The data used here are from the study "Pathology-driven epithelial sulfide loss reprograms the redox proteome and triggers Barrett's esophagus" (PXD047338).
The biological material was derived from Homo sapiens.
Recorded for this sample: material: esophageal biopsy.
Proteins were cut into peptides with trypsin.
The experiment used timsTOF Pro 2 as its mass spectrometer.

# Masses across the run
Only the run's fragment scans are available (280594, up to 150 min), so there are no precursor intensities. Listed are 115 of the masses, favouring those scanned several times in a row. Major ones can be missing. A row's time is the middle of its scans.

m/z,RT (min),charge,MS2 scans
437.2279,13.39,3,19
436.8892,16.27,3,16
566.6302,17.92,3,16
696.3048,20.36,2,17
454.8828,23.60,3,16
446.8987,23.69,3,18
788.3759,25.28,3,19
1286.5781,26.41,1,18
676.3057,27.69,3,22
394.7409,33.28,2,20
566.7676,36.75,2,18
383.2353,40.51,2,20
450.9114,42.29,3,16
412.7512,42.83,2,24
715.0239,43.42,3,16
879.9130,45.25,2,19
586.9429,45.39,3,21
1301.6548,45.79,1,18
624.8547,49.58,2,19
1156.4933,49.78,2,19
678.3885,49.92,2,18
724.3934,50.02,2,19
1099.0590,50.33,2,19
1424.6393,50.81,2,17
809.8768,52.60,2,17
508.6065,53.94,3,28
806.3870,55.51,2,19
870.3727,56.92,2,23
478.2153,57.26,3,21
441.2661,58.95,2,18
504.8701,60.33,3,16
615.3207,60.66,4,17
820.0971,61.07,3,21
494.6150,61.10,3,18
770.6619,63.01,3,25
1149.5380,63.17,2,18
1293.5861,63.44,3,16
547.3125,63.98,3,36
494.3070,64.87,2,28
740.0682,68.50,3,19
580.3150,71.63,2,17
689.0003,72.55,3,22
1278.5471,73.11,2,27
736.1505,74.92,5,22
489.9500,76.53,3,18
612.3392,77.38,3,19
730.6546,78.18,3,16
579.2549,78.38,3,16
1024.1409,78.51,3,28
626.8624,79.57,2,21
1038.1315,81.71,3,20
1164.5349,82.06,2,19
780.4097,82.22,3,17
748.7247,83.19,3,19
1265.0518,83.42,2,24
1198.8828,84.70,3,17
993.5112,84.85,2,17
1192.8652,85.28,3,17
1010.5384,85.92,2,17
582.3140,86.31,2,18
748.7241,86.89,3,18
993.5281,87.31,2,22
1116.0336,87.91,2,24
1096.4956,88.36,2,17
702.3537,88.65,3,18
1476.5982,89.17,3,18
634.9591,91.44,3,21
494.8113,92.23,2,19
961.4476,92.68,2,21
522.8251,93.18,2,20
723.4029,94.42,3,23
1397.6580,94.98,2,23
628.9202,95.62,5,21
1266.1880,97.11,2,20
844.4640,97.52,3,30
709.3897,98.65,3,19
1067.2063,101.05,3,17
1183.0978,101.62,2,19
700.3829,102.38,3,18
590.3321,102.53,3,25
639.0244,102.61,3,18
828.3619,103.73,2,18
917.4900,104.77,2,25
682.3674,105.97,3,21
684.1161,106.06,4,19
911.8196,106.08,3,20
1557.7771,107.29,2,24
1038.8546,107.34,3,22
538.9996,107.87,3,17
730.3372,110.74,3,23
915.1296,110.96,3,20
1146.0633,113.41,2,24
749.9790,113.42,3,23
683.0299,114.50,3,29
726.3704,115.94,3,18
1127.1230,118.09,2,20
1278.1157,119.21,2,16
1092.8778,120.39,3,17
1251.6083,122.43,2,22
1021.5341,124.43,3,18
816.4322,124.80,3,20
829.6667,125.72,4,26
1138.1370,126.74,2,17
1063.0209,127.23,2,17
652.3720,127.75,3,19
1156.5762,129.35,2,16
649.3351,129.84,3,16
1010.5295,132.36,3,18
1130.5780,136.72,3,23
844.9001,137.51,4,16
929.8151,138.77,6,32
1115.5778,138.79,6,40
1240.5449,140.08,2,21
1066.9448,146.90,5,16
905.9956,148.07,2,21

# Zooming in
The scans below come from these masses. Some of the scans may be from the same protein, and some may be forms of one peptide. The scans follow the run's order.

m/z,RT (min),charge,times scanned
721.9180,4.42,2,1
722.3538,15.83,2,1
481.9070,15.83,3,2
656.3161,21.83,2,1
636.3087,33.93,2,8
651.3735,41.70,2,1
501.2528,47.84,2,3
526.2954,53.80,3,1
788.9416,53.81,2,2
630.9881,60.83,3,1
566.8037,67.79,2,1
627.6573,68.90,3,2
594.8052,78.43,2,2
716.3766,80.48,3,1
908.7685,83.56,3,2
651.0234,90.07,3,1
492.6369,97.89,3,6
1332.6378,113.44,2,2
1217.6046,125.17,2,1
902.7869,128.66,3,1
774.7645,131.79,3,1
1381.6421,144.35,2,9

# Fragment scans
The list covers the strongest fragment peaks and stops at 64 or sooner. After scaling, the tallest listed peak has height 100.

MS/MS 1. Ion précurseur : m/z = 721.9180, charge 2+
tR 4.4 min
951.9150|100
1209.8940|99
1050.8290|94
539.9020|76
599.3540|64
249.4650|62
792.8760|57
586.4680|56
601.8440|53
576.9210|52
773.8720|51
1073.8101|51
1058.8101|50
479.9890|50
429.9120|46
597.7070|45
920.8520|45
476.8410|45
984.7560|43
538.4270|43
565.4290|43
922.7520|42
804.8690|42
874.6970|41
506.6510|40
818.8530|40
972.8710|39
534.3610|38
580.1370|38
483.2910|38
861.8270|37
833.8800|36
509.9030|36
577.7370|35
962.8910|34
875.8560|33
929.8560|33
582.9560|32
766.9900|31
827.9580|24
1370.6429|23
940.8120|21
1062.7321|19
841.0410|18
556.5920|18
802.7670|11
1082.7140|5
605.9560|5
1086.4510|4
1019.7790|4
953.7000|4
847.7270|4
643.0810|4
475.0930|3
Ion assignments: none made
Leading candidate: not identified

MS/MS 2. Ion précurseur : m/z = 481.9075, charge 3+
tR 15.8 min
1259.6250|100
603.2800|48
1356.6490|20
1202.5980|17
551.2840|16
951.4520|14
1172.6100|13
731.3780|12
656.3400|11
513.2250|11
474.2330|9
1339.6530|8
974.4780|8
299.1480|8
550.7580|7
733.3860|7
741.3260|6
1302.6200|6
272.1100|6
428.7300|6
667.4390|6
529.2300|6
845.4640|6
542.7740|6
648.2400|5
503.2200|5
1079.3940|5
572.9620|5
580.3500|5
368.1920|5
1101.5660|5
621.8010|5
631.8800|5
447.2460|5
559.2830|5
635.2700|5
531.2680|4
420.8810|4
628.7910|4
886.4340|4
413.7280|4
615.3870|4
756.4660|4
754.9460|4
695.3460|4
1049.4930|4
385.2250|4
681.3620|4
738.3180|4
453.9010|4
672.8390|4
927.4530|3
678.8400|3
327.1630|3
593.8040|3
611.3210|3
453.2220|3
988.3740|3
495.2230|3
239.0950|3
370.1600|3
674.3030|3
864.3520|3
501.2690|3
Ion assignments: 474.2330: y4+; 603.2800: y5+ +E; 731.3780: y6+ +K; 1101.5660: y9+ +QEL; 551.2840: y9++; 1172.6100: y10+ +A; 1259.6250: y11+ +S; 678.8400: y12++ +P; 413.7280: y7-H2O++; 542.7740: y9-NH3++; 621.8010: y11-NH3++; 1339.6530: y12-NH3+; 695.3460: b7-H2O+; 513.2250: int(PSAQE)
Leading candidate: SPSAQELKEQGNR (0.99)

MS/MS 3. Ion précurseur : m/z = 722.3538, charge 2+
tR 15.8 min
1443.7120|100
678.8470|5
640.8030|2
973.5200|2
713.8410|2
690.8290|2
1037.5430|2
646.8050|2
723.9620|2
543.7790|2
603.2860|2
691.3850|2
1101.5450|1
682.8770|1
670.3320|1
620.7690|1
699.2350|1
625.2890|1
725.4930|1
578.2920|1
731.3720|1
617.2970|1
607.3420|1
Same neutral mass as scan 2, in a different charge state and at about the same time. Shared peaks include scan 2's y5+, y6+, y9+ and y12++.
Ion assignments: 603.2860: y5+; 731.3720: y6+ +K; 973.5200: y8+ +EL; 1101.5450: y9+ +Q; 678.8470: y12++ +PSA; 578.2920: b11++; 670.3320: y12-NH3++; 713.8410: parent-NH3++; 1443.7120: parent+
Leading candidate: SPSAQELKEQGNR (0.90)

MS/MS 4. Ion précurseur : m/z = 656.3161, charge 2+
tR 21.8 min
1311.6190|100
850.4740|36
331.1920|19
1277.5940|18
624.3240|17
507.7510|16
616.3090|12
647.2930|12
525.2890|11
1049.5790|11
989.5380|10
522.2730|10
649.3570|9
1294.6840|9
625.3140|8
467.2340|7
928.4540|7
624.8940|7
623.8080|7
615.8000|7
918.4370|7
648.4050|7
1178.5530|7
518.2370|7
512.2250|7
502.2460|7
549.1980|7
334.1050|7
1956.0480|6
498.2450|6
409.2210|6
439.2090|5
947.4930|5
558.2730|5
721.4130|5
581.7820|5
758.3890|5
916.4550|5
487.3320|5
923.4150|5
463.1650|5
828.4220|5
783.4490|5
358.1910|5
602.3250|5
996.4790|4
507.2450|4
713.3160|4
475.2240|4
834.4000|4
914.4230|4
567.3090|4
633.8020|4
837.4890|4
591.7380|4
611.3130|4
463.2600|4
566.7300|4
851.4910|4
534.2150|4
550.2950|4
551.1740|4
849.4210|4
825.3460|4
Ion assignments: 331.1920: y3+ +PSK; 850.4740: y7+; 1049.5790: y9+ +AQ; 525.2890: y9++; 334.1050: b3+ +DM[+15.9949]A; 549.1980: b5+ +QS; 825.3460: b7+ +IY; 624.3240: parent-CH4SO++
Leading candidate: DM[+15.9949]AQSIYRPSK (0.99)

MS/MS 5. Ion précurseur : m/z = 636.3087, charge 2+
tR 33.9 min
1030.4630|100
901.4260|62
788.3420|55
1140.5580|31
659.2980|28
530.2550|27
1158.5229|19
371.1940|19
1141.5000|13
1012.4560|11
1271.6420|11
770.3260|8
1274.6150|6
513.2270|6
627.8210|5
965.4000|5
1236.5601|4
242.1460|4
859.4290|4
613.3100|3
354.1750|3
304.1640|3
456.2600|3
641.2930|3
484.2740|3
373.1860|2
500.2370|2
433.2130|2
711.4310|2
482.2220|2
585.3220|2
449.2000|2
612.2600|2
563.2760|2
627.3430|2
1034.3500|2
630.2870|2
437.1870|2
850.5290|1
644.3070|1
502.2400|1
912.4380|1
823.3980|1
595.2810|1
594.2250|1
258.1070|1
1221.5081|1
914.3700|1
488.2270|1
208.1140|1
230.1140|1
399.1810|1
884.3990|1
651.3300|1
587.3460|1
Ion assignments: 304.1640: y2+ +ER; 530.2550: y4+ +PE; 659.2980: y5+ +E; 788.3420: y6+ +E; 901.4260: y7+ +L; 1030.4630: y8+ +E; 1158.5229: y9+ +Q; 242.1460: b2+ +IQ; 371.1940: b3+ +E; 484.2740: b4+ +L; 613.3100: b5+ +E; 513.2270: y4-NH3+; 641.2930: y5-H2O+; 770.3260: y6-H2O+; 884.3990: y7-NH3+; 1012.4560: y8-H2O+; 1141.5000: y9-NH3+; 585.3220: a5+; 230.1140: int(QE-CO); 258.1070: int(QE); 500.2370: int(QELE)
Leading candidate: IQELEEPEER (0.99)

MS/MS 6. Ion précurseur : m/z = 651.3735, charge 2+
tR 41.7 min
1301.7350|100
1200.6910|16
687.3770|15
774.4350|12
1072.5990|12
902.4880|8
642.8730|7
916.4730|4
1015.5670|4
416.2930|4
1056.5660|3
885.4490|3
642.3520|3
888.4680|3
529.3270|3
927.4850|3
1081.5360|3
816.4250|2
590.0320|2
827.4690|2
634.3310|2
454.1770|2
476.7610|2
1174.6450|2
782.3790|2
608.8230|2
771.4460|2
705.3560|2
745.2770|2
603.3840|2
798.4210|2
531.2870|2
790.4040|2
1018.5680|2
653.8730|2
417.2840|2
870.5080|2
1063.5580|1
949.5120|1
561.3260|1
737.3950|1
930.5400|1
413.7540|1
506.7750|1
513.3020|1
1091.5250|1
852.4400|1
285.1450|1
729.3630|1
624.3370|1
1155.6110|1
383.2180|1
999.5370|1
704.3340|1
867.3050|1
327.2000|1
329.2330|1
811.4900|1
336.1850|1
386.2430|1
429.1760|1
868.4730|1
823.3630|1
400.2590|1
Ion assignments: 416.2930: y4+; 774.4350: y8+; 902.4880: y9+ +Q; 1015.5670: y10+ +L; 1072.5990: y11+ +G; 1200.6910: y12+ +K; 400.2590: b4+; 771.4460: b8+; 999.5370: b10+ +DI; 1056.5660: b11+ +G; 513.3020: y5-H2O+; 642.8730: parent-NH3++; 1301.7350: parent+
Leading candidate: TKGLQSGVDIGVK (0.99)

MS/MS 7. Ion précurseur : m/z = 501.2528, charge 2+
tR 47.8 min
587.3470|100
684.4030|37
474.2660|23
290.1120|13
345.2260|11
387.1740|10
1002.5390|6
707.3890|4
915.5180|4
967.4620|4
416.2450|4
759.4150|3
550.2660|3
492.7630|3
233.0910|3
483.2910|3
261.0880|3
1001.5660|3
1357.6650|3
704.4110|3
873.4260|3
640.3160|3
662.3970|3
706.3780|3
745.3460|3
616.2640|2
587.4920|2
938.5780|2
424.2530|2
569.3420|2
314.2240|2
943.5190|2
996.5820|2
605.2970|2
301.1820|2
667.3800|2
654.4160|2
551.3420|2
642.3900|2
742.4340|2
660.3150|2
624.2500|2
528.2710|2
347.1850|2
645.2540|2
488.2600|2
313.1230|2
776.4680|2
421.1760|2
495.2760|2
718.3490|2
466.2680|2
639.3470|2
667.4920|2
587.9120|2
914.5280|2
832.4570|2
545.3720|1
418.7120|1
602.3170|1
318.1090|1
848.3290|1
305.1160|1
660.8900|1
Ion assignments: 474.2660: y4+; 587.3470: y5+ +L; 569.3420: y5-H2O+
Leading candidate: DNGQLLGER (0.80)

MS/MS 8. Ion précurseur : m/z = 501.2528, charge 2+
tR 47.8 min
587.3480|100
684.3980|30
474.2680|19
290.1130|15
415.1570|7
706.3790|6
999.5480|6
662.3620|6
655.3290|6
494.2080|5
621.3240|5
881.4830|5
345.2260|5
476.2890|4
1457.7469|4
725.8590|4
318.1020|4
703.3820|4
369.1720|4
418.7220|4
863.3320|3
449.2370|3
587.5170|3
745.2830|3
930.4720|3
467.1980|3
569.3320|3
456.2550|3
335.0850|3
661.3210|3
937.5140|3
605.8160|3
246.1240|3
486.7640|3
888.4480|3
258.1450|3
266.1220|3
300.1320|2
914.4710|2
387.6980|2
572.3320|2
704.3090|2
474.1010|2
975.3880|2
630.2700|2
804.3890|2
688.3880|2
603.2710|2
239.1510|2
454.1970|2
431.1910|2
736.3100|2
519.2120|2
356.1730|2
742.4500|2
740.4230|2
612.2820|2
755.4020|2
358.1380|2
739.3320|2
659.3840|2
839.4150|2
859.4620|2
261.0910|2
Ion assignments: 474.2680: y4+; 587.3480: y5+ +L; 415.1570: b4+; 456.2550: y4-H2O+; 569.3320: y5-H2O+; 755.4020: y7-NH3+; 300.1320: int(NGQ)
Leading candidate: DNGQLLGER (0.75)

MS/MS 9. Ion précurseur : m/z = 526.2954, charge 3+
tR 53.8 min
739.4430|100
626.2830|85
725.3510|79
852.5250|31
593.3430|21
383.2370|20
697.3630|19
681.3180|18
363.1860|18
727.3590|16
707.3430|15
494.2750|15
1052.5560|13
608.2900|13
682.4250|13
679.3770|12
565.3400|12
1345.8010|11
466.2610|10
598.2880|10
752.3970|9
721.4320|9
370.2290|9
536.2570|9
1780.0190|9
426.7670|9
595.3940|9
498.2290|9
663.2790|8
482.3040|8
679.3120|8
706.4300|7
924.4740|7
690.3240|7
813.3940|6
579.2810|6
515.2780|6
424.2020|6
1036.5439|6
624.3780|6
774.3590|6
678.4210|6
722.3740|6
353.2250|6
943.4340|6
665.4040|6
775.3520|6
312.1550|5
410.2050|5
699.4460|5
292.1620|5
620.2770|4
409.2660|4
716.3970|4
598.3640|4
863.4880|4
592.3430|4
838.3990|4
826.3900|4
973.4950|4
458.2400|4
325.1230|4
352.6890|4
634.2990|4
Ion assignments: 383.2370: y3+ +HVK; 482.3040: y4+ +V; 595.3940: y5+ +L; 682.4250: y6+ +S; 739.4430: y7+ +G; 370.2290: y7++; 852.5250: y8+ +L; 426.7670: y8++; 498.2290: b5+; 626.2830: b6+ +Q; 725.3510: b7+ +V; 363.1860: b7++; 665.4040: y6-NH3+; 721.4320: y7-H2O+; 679.3770: y13-NH3++; 608.2900: b6-H2O+; 707.3430: b7-H2O+; 598.2880: a6+; 697.3630: a7+
Leading candidate: TTHTGQVLGSLVHVK (0.99)

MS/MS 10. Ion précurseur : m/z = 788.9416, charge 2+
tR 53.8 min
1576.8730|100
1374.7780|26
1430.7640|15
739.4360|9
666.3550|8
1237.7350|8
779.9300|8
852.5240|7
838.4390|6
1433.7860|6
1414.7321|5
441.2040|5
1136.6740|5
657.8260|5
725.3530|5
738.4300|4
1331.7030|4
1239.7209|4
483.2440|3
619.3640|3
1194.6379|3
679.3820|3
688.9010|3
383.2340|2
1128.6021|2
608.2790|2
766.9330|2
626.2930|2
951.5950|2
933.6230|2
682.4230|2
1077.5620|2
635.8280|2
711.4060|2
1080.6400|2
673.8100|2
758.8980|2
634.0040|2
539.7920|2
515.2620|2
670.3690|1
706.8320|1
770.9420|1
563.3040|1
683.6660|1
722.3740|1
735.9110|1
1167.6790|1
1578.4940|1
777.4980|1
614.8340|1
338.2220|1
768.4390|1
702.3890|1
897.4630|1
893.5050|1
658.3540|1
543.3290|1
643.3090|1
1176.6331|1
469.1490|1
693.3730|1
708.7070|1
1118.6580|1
The same neutral mass as scan 9, in a different charge state and at about the same time. Recurring here: that scan's b6+, b7+, y3+, y6+, y7+ and y8+.
Ion assignments: 383.2340: y3+ +HVK; 682.4230: y6+ +SLV; 739.4360: y7+ +G; 852.5240: y8+ +L; 951.5950: y9+ +V; 1136.6740: y11+ +GQ; 1237.7350: y12+ +T; 619.3640: y12++; 1374.7780: y13+ +H; 441.2040: b4+; 626.2930: b6+ +GQ; 725.3530: b7+ +V; 838.4390: b8+ +L; 1194.6379: b12+; 1331.7030: b13+ +H; 666.3550: b13++; 1430.7640: b14+ +V; 1118.6580: y11-H2O+; 679.3820: y13-NH3++; 608.2790: b6-H2O+; 483.2440: b10-NH3++; 1077.5620: b11-H2O+; 1176.6331: b12-H2O+; 779.9300: parent-H2O++; 1576.8730: parent+
Leading candidate: TTHTGQVLGSLVHVK (0.99)

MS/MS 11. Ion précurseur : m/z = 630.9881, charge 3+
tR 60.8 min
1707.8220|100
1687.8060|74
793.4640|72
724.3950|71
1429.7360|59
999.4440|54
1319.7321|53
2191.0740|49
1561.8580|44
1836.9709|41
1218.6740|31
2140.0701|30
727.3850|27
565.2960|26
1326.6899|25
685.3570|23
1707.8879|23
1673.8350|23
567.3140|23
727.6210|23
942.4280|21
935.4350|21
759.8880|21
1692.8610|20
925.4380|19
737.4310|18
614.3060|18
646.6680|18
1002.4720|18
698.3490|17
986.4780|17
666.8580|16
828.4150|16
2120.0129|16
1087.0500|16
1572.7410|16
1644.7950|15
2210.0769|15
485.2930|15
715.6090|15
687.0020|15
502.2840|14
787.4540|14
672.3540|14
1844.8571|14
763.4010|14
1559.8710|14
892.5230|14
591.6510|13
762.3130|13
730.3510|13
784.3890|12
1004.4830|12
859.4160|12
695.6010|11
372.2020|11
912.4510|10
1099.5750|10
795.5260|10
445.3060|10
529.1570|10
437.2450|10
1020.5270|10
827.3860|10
Ion assignments: 565.2960: y5+; 827.3860: y7+ +M[+31.9898]V; 942.4280: y8+ +D; 999.4440: y9+ +G; 793.4640: b8+; 892.5230: b9+ +V; 614.3060: b12++ +GDM[+31.9898]; 1326.6899: b13+ +V; 763.4010: y7-CH4SO+
Leading candidate: LNRLPAAGVGDM[+31.9898]VM[+15.9949]ATVK (0.40)

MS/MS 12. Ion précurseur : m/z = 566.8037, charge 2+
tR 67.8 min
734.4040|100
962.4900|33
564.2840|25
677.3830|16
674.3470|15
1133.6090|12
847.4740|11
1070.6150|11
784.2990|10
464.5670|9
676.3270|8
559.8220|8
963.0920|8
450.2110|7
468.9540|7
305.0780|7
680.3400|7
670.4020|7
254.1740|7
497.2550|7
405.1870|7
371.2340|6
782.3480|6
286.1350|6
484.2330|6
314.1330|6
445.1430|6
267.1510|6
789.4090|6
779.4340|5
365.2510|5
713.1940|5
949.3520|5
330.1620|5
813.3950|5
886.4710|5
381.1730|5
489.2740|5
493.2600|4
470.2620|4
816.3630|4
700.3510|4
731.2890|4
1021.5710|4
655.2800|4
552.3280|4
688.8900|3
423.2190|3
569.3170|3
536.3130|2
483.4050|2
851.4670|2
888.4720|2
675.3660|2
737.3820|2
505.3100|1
Ion assignments: 493.2600: y4+; 564.2840: y5+ +A; 677.3830: y6+ +L; 734.4040: y7+ +G; 847.4740: y8+ +I; 962.4900: y9+ +D; 286.1350: b3+ +VAD; 569.3170: b6+ +IGL; 405.1870: y3-NH3+
Leading candidate: VADIGLAAW[+3.9949]GR (0.85)

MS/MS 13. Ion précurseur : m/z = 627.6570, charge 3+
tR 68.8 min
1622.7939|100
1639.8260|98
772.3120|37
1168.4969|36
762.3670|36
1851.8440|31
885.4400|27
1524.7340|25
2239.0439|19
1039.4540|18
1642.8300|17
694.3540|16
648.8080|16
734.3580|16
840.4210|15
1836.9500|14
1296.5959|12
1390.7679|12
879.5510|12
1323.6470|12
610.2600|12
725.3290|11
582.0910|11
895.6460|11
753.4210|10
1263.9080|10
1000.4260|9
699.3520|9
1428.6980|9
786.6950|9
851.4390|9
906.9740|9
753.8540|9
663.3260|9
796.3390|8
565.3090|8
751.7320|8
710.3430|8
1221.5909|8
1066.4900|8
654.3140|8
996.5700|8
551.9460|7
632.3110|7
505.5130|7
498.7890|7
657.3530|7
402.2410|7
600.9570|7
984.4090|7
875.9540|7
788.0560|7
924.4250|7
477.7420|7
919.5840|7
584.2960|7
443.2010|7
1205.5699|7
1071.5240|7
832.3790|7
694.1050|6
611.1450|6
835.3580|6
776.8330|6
Ion assignments: 772.3120: y6+; 443.2010: y7++ +L; 1000.4260: y8+ +D; 1323.6470: y11+ +PII; 1639.8260: y14+ +STK; 996.5700: b9+; 498.7890: b9++; 1622.7939: y14-NH3+
Leading candidate: LQSTKPIIDLYEEM[+15.9949]GK (0.45)

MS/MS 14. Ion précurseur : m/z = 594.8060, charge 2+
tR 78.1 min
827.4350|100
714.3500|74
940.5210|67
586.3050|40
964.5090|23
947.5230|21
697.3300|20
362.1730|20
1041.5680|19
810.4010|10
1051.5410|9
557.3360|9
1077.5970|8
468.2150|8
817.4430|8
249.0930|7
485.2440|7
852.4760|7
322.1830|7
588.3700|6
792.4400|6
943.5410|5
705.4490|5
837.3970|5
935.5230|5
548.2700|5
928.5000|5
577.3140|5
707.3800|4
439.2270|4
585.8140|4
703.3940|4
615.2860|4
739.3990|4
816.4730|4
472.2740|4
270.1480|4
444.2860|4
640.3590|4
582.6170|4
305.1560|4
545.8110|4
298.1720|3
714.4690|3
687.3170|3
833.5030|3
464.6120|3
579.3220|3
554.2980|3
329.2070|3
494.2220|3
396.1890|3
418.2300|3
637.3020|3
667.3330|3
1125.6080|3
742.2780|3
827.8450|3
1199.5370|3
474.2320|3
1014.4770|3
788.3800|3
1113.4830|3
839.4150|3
Ion assignments: 322.1830: y2+ +FR; 485.2440: y3+ +Y; 586.3050: y4+ +T; 714.3500: y5+ +Q; 827.4350: y6+ +L; 940.5210: y7+ +I; 1041.5680: y8+ +T; 249.0930: b2+ +M[+15.9949]T; 362.1730: b3+ +I; 1014.4770: b8+; 305.1560: y2-NH3+; 468.2150: y3-NH3+; 697.3300: y5-NH3+; 810.4010: y6-NH3+; 298.1720: b3-CH4SO+; 640.3590: b6-CH4SO+; 585.8140: parent-H2O++
Leading candidate: M[+15.9949]TILQTYFR (0.99)

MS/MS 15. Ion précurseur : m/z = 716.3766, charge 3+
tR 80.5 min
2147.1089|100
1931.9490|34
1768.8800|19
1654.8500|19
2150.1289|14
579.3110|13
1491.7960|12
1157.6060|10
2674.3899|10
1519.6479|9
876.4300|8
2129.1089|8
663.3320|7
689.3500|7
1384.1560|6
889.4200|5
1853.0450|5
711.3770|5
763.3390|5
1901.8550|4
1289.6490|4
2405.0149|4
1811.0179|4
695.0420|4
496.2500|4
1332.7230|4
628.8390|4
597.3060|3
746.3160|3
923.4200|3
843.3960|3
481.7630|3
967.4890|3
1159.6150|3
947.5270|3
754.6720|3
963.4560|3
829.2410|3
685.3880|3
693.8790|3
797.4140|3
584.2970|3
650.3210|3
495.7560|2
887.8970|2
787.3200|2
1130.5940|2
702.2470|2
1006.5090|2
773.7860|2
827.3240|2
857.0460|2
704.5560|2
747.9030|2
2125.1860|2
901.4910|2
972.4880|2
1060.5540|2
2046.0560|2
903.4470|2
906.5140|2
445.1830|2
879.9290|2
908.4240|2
Ion assignments: 663.3320: y6+; 876.4300: y8+ +NV; 1060.5540: y10+ +AI; 1157.6060: y11+ +P; 579.3110: y11++; 628.8390: y12++ +V; 1853.0450: y18+; 763.3390: b7+; 495.7560: b9++ +KV; 746.3160: b7-NH3+; 972.4880: b9-H2O+; 695.0420: parent-CH4SO+++; 2147.1089: parent+
Leading candidate: M[+15.9949]M[+15.9949]ANGILKVPAINVNDSVTK (0.90)

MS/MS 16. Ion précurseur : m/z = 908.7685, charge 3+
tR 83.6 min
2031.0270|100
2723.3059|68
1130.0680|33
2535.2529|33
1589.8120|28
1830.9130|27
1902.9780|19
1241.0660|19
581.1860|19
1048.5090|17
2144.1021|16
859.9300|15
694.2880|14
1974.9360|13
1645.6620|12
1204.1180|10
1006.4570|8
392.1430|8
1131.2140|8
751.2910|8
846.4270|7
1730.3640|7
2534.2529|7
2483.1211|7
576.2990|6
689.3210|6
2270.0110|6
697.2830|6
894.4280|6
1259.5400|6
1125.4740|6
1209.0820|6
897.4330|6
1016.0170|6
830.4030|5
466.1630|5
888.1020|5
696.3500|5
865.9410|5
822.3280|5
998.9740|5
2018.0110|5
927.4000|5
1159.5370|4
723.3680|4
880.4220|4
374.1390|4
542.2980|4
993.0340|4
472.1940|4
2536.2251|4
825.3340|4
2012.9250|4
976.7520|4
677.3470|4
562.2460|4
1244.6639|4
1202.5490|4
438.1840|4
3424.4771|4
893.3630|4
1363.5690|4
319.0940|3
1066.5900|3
Ion assignments: 894.4280: y10+; 1048.5090: y12+ +PG; 696.3500: y15++ +SQK; 1589.8120: y17+ +PT; 859.9300: y18++ +E; 1902.9780: y20+ +AL; 2031.0270: y22+ +GA; 1016.0170: y22++; 2144.1021: y23+ +L; 1130.0680: y24++ +D; 2535.2529: y26+ +EF; 319.0940: b2+ +[+42.0106]-M[+15.9949]E; 466.1630: b3+ +F; 581.1860: b4+ +D; 694.2880: b5+ +L; 751.2910: b6+ +G; 822.3280: b7+ +A; 893.3630: b8+ +A; 1006.4570: b9+ +L; 1241.0660: b25++; 392.1430: int(EFD)
Leading candidate: [+42.0106]-M[+15.9949]EFDLGAALEPTSQKPGVGAGHGGDPK (0.99)

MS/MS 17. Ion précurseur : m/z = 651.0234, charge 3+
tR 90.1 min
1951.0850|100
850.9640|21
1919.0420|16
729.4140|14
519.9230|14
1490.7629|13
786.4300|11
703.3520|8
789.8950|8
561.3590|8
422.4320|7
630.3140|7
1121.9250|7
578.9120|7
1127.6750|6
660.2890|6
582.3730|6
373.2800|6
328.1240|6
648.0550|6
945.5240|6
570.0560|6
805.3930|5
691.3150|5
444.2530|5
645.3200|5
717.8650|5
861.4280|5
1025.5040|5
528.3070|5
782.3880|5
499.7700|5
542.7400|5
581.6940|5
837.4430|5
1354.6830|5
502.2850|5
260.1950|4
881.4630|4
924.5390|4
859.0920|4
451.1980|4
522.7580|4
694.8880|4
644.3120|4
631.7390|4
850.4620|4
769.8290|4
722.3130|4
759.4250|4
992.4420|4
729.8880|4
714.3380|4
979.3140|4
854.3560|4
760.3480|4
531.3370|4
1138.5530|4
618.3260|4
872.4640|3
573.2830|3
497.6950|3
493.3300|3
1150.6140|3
Ion assignments: 260.1950: y2+ +IK; 373.2800: y3+ +L; 729.8880: y13++; 786.4300: y14++ +L; 850.4620: y15++ +Q; 1490.7629: b13+; 522.7580: y9-NH3++; 850.9640: y15++ 13C
Leading candidate: HLQLAIRGDEELDSLIK as its M+1 isotope (0.40)

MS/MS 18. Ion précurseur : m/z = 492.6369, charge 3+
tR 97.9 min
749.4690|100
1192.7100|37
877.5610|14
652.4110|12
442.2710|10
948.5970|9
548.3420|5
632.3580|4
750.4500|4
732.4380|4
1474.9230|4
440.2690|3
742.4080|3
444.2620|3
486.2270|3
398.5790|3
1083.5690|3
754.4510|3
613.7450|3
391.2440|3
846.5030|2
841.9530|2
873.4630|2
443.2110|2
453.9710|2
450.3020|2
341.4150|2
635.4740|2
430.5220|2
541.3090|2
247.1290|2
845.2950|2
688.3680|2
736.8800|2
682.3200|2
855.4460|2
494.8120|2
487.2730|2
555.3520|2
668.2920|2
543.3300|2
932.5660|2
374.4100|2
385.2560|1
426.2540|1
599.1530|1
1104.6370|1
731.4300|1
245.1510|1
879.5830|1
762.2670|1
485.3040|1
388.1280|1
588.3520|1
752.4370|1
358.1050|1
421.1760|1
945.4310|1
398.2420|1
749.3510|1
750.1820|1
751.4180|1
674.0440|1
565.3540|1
Ion assignments: 385.2560: y3+ +PLR; 442.2710: y4+ +G; 555.3520: y5+ +L; 652.4110: y6+ +P; 749.4690: y7+ +P; 877.5610: y8+ +K; 948.5970: y9+ +A; 548.3420: y10++ +F; 1192.7100: y11+ +P; 398.2420: y11+++; 732.4380: y7-NH3+; 588.3520: y11-NH3++; 444.2620: int(PFAK); 541.3090: int(PFAKP)
Leading candidate: LGIPFAKPPLGPLR (0.99)

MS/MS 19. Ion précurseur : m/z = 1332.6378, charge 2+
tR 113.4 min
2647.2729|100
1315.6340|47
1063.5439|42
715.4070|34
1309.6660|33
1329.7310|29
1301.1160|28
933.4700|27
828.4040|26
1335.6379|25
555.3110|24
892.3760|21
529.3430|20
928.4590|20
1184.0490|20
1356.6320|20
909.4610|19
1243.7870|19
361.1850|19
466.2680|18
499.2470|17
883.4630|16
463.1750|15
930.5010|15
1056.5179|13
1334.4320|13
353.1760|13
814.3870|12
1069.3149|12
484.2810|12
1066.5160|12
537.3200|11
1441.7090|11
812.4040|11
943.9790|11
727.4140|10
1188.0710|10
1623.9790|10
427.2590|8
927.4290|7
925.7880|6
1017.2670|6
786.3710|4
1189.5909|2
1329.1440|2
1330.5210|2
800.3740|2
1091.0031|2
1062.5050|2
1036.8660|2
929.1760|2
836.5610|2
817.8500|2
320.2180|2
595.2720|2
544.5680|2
Ion assignments: 529.3430: y5+; 715.4070: y7+ +AD; 933.4700: y9+ +AM[+15.9949]; 1062.5050: y10+ +E; 1091.0031: y21++; 1184.0490: y23++ +AD; 484.2810: b5+; 555.3110: b6+ +A; 828.4040: b9+ +GDT; 1056.5179: b11+ +VE; 1356.6320: b14+ +DAN; 466.2680: b5-H2O+; 909.4610: b10-H2O+; 361.1850: int(NFV)
Leading candidate: LALADAGDTVEDANFVEAM[+15.9949]ADAGILR (0.90)

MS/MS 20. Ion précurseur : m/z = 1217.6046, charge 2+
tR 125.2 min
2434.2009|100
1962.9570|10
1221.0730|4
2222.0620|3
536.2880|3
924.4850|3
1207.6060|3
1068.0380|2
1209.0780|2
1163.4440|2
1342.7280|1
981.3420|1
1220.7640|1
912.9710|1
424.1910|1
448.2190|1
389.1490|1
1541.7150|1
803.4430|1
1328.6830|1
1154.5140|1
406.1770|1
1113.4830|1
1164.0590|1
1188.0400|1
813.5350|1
Ion assignments: 1962.9570: y17+; 1068.0380: y19++ +GD; 2222.0620: y20+ +S; 924.4850: b9+; 1207.6060: b12-H2O+; 1541.7150: b15-NH3+; 1209.0780: parent-NH3++
Leading candidate: VLSGDPQNLSDVDAFNLLLEM[+15.9949]K (0.60)

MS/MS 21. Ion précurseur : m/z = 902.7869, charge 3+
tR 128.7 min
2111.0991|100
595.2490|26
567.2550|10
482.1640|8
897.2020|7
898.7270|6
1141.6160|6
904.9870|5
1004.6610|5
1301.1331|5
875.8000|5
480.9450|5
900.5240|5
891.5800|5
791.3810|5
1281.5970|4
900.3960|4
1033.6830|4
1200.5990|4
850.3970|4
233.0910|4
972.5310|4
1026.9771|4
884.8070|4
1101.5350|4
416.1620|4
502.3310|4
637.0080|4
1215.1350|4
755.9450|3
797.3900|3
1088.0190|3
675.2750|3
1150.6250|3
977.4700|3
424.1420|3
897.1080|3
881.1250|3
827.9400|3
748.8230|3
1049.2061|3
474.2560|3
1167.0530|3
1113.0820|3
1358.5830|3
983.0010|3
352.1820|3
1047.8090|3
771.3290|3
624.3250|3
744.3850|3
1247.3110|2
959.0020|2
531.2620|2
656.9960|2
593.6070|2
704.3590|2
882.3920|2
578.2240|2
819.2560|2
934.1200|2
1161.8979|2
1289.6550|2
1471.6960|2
Ion assignments: none made
Leading candidate: no reliable match

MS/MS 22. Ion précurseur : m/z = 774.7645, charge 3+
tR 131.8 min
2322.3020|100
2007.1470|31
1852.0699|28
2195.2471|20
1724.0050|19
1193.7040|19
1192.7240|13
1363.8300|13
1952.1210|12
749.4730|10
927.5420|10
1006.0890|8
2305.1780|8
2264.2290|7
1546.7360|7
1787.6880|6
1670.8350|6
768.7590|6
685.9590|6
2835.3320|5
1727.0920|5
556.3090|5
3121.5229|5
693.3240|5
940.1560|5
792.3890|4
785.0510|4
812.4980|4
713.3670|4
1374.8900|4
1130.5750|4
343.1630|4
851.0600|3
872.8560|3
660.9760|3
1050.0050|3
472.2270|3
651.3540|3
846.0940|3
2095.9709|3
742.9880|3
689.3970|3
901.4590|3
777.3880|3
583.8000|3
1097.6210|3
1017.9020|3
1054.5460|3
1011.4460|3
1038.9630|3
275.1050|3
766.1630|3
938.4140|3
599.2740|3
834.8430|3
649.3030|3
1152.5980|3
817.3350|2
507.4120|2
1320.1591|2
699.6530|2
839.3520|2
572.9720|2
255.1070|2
Ion assignments: none made
Leading candidate: unidentified

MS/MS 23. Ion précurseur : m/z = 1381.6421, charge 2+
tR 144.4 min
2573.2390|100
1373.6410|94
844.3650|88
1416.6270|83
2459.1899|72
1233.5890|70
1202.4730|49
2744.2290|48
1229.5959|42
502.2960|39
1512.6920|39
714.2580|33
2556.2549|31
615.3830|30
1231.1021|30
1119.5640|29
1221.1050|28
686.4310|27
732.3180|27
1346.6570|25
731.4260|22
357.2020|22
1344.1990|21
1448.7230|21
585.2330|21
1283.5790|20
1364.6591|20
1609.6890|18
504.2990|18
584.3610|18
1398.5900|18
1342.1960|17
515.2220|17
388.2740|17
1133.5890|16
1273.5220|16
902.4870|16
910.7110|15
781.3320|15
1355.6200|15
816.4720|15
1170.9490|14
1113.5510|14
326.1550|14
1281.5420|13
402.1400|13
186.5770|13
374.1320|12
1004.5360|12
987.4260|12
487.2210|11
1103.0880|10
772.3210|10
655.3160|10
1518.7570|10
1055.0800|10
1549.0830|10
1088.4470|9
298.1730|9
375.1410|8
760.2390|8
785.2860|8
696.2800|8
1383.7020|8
Ion assignments: 502.2960: y4+; 615.3830: y5+ +L; 686.4310: y6+ +A; 902.4870: y8+ +SE; 1233.5890: y11+ +DDT; 1346.6570: y12+ +L; 1229.5959: y22++; 2573.2390: y23+ +D; 402.1400: b3+ +[+42.0106]-M[+15.9949]DP; 515.2220: b4+ +L; 844.3650: b7+ +SEL; 1202.4730: b10+ +QDD; 1416.6270: b12+ +LT; 1221.1050: y22-NH3++; 2556.2549: y23-NH3+; 1398.5900: b12-H2O+; 1512.6920: b13-NH3+; 374.1320: a3+; 487.2210: a4+; 298.1730: int(PLS)
Leading candidate: [+42.0106]-M[+15.9949]DPLSELQDDLTLDDTSEALNQLK (0.99)

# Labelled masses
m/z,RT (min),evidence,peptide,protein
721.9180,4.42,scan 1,unlabelled,-
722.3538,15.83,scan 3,SPSAQELKEQGNR,STUB1
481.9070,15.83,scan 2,SPSAQELKEQGNR,STUB1
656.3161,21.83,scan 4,DM[+15.9949]AQSIYRPSK,SNW1
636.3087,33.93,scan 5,IQELEEPEER,CES2
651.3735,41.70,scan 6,TKGLQSGVDIGVK,CNN2
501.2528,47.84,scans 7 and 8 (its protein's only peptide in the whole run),DNGQLLGER (uncertain),"TAS1R2, if the peptide is right (rests on one peptide)"
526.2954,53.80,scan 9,TTHTGQVLGSLVHVK,CES2
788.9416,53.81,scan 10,TTHTGQVLGSLVHVK,CES2
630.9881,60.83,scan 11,LNRLPAAGVGDM[+31.9898]VM[+15.9949]ATVK (only a guess),"RPL23, if the peptide is right"
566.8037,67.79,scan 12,VADIGLAAW[+3.9949]GR,AHCY
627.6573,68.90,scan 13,LQSTKPIIDLYEEM[+15.9949]GK (only a guess),"CMPK1, if the peptide is right"
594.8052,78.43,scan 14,M[+15.9949]TILQTYFR,ATP6V1G1
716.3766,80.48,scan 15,M[+15.9949]M[+15.9949]ANGILKVPAINVNDSVTK,AHCY
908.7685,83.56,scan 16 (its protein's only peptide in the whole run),[+42.0106]-M[+15.9949]EFDLGAALEPTSQKPGVGAGHGGDPK,IMUP (rests on one peptide)
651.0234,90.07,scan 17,HLQLAIRGDEELDSLIK as its M+1 isotope (only a guess),"H2AZ1 (or a close relative), if the peptide is right"
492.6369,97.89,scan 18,LGIPFAKPPLGPLR,CES2 (or a close relative)
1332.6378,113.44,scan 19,LALADAGDTVEDANFVEAM[+15.9949]ADAGILR,LARS1
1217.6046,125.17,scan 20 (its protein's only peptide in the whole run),VLSGDPQNLSDVDAFNLLLEM[+15.9949]K (uncertain),"TRABD, if the peptide is right (rests on one peptide)"
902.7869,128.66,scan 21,unlabelled,-
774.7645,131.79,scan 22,unlabelled,-
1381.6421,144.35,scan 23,[+42.0106]-M[+15.9949]DPLSELQDDLTLDDTSEALNQLK,ARHGAP1

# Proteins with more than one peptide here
- Scans 5, 9, 10 and 18: 3 peptides of Cocaine esterase (CES2, O00748). These scans cover residues 35-49, 59-72 and 546-555 of its 559 residues. 1 of the peptides could also come from a close relative.
- Scans 12 and 15: 2 peptides of Adenosylhomocysteinase (AHCY, P23526). These scans cover residues 9-19 and 167-186 of its 432 residues.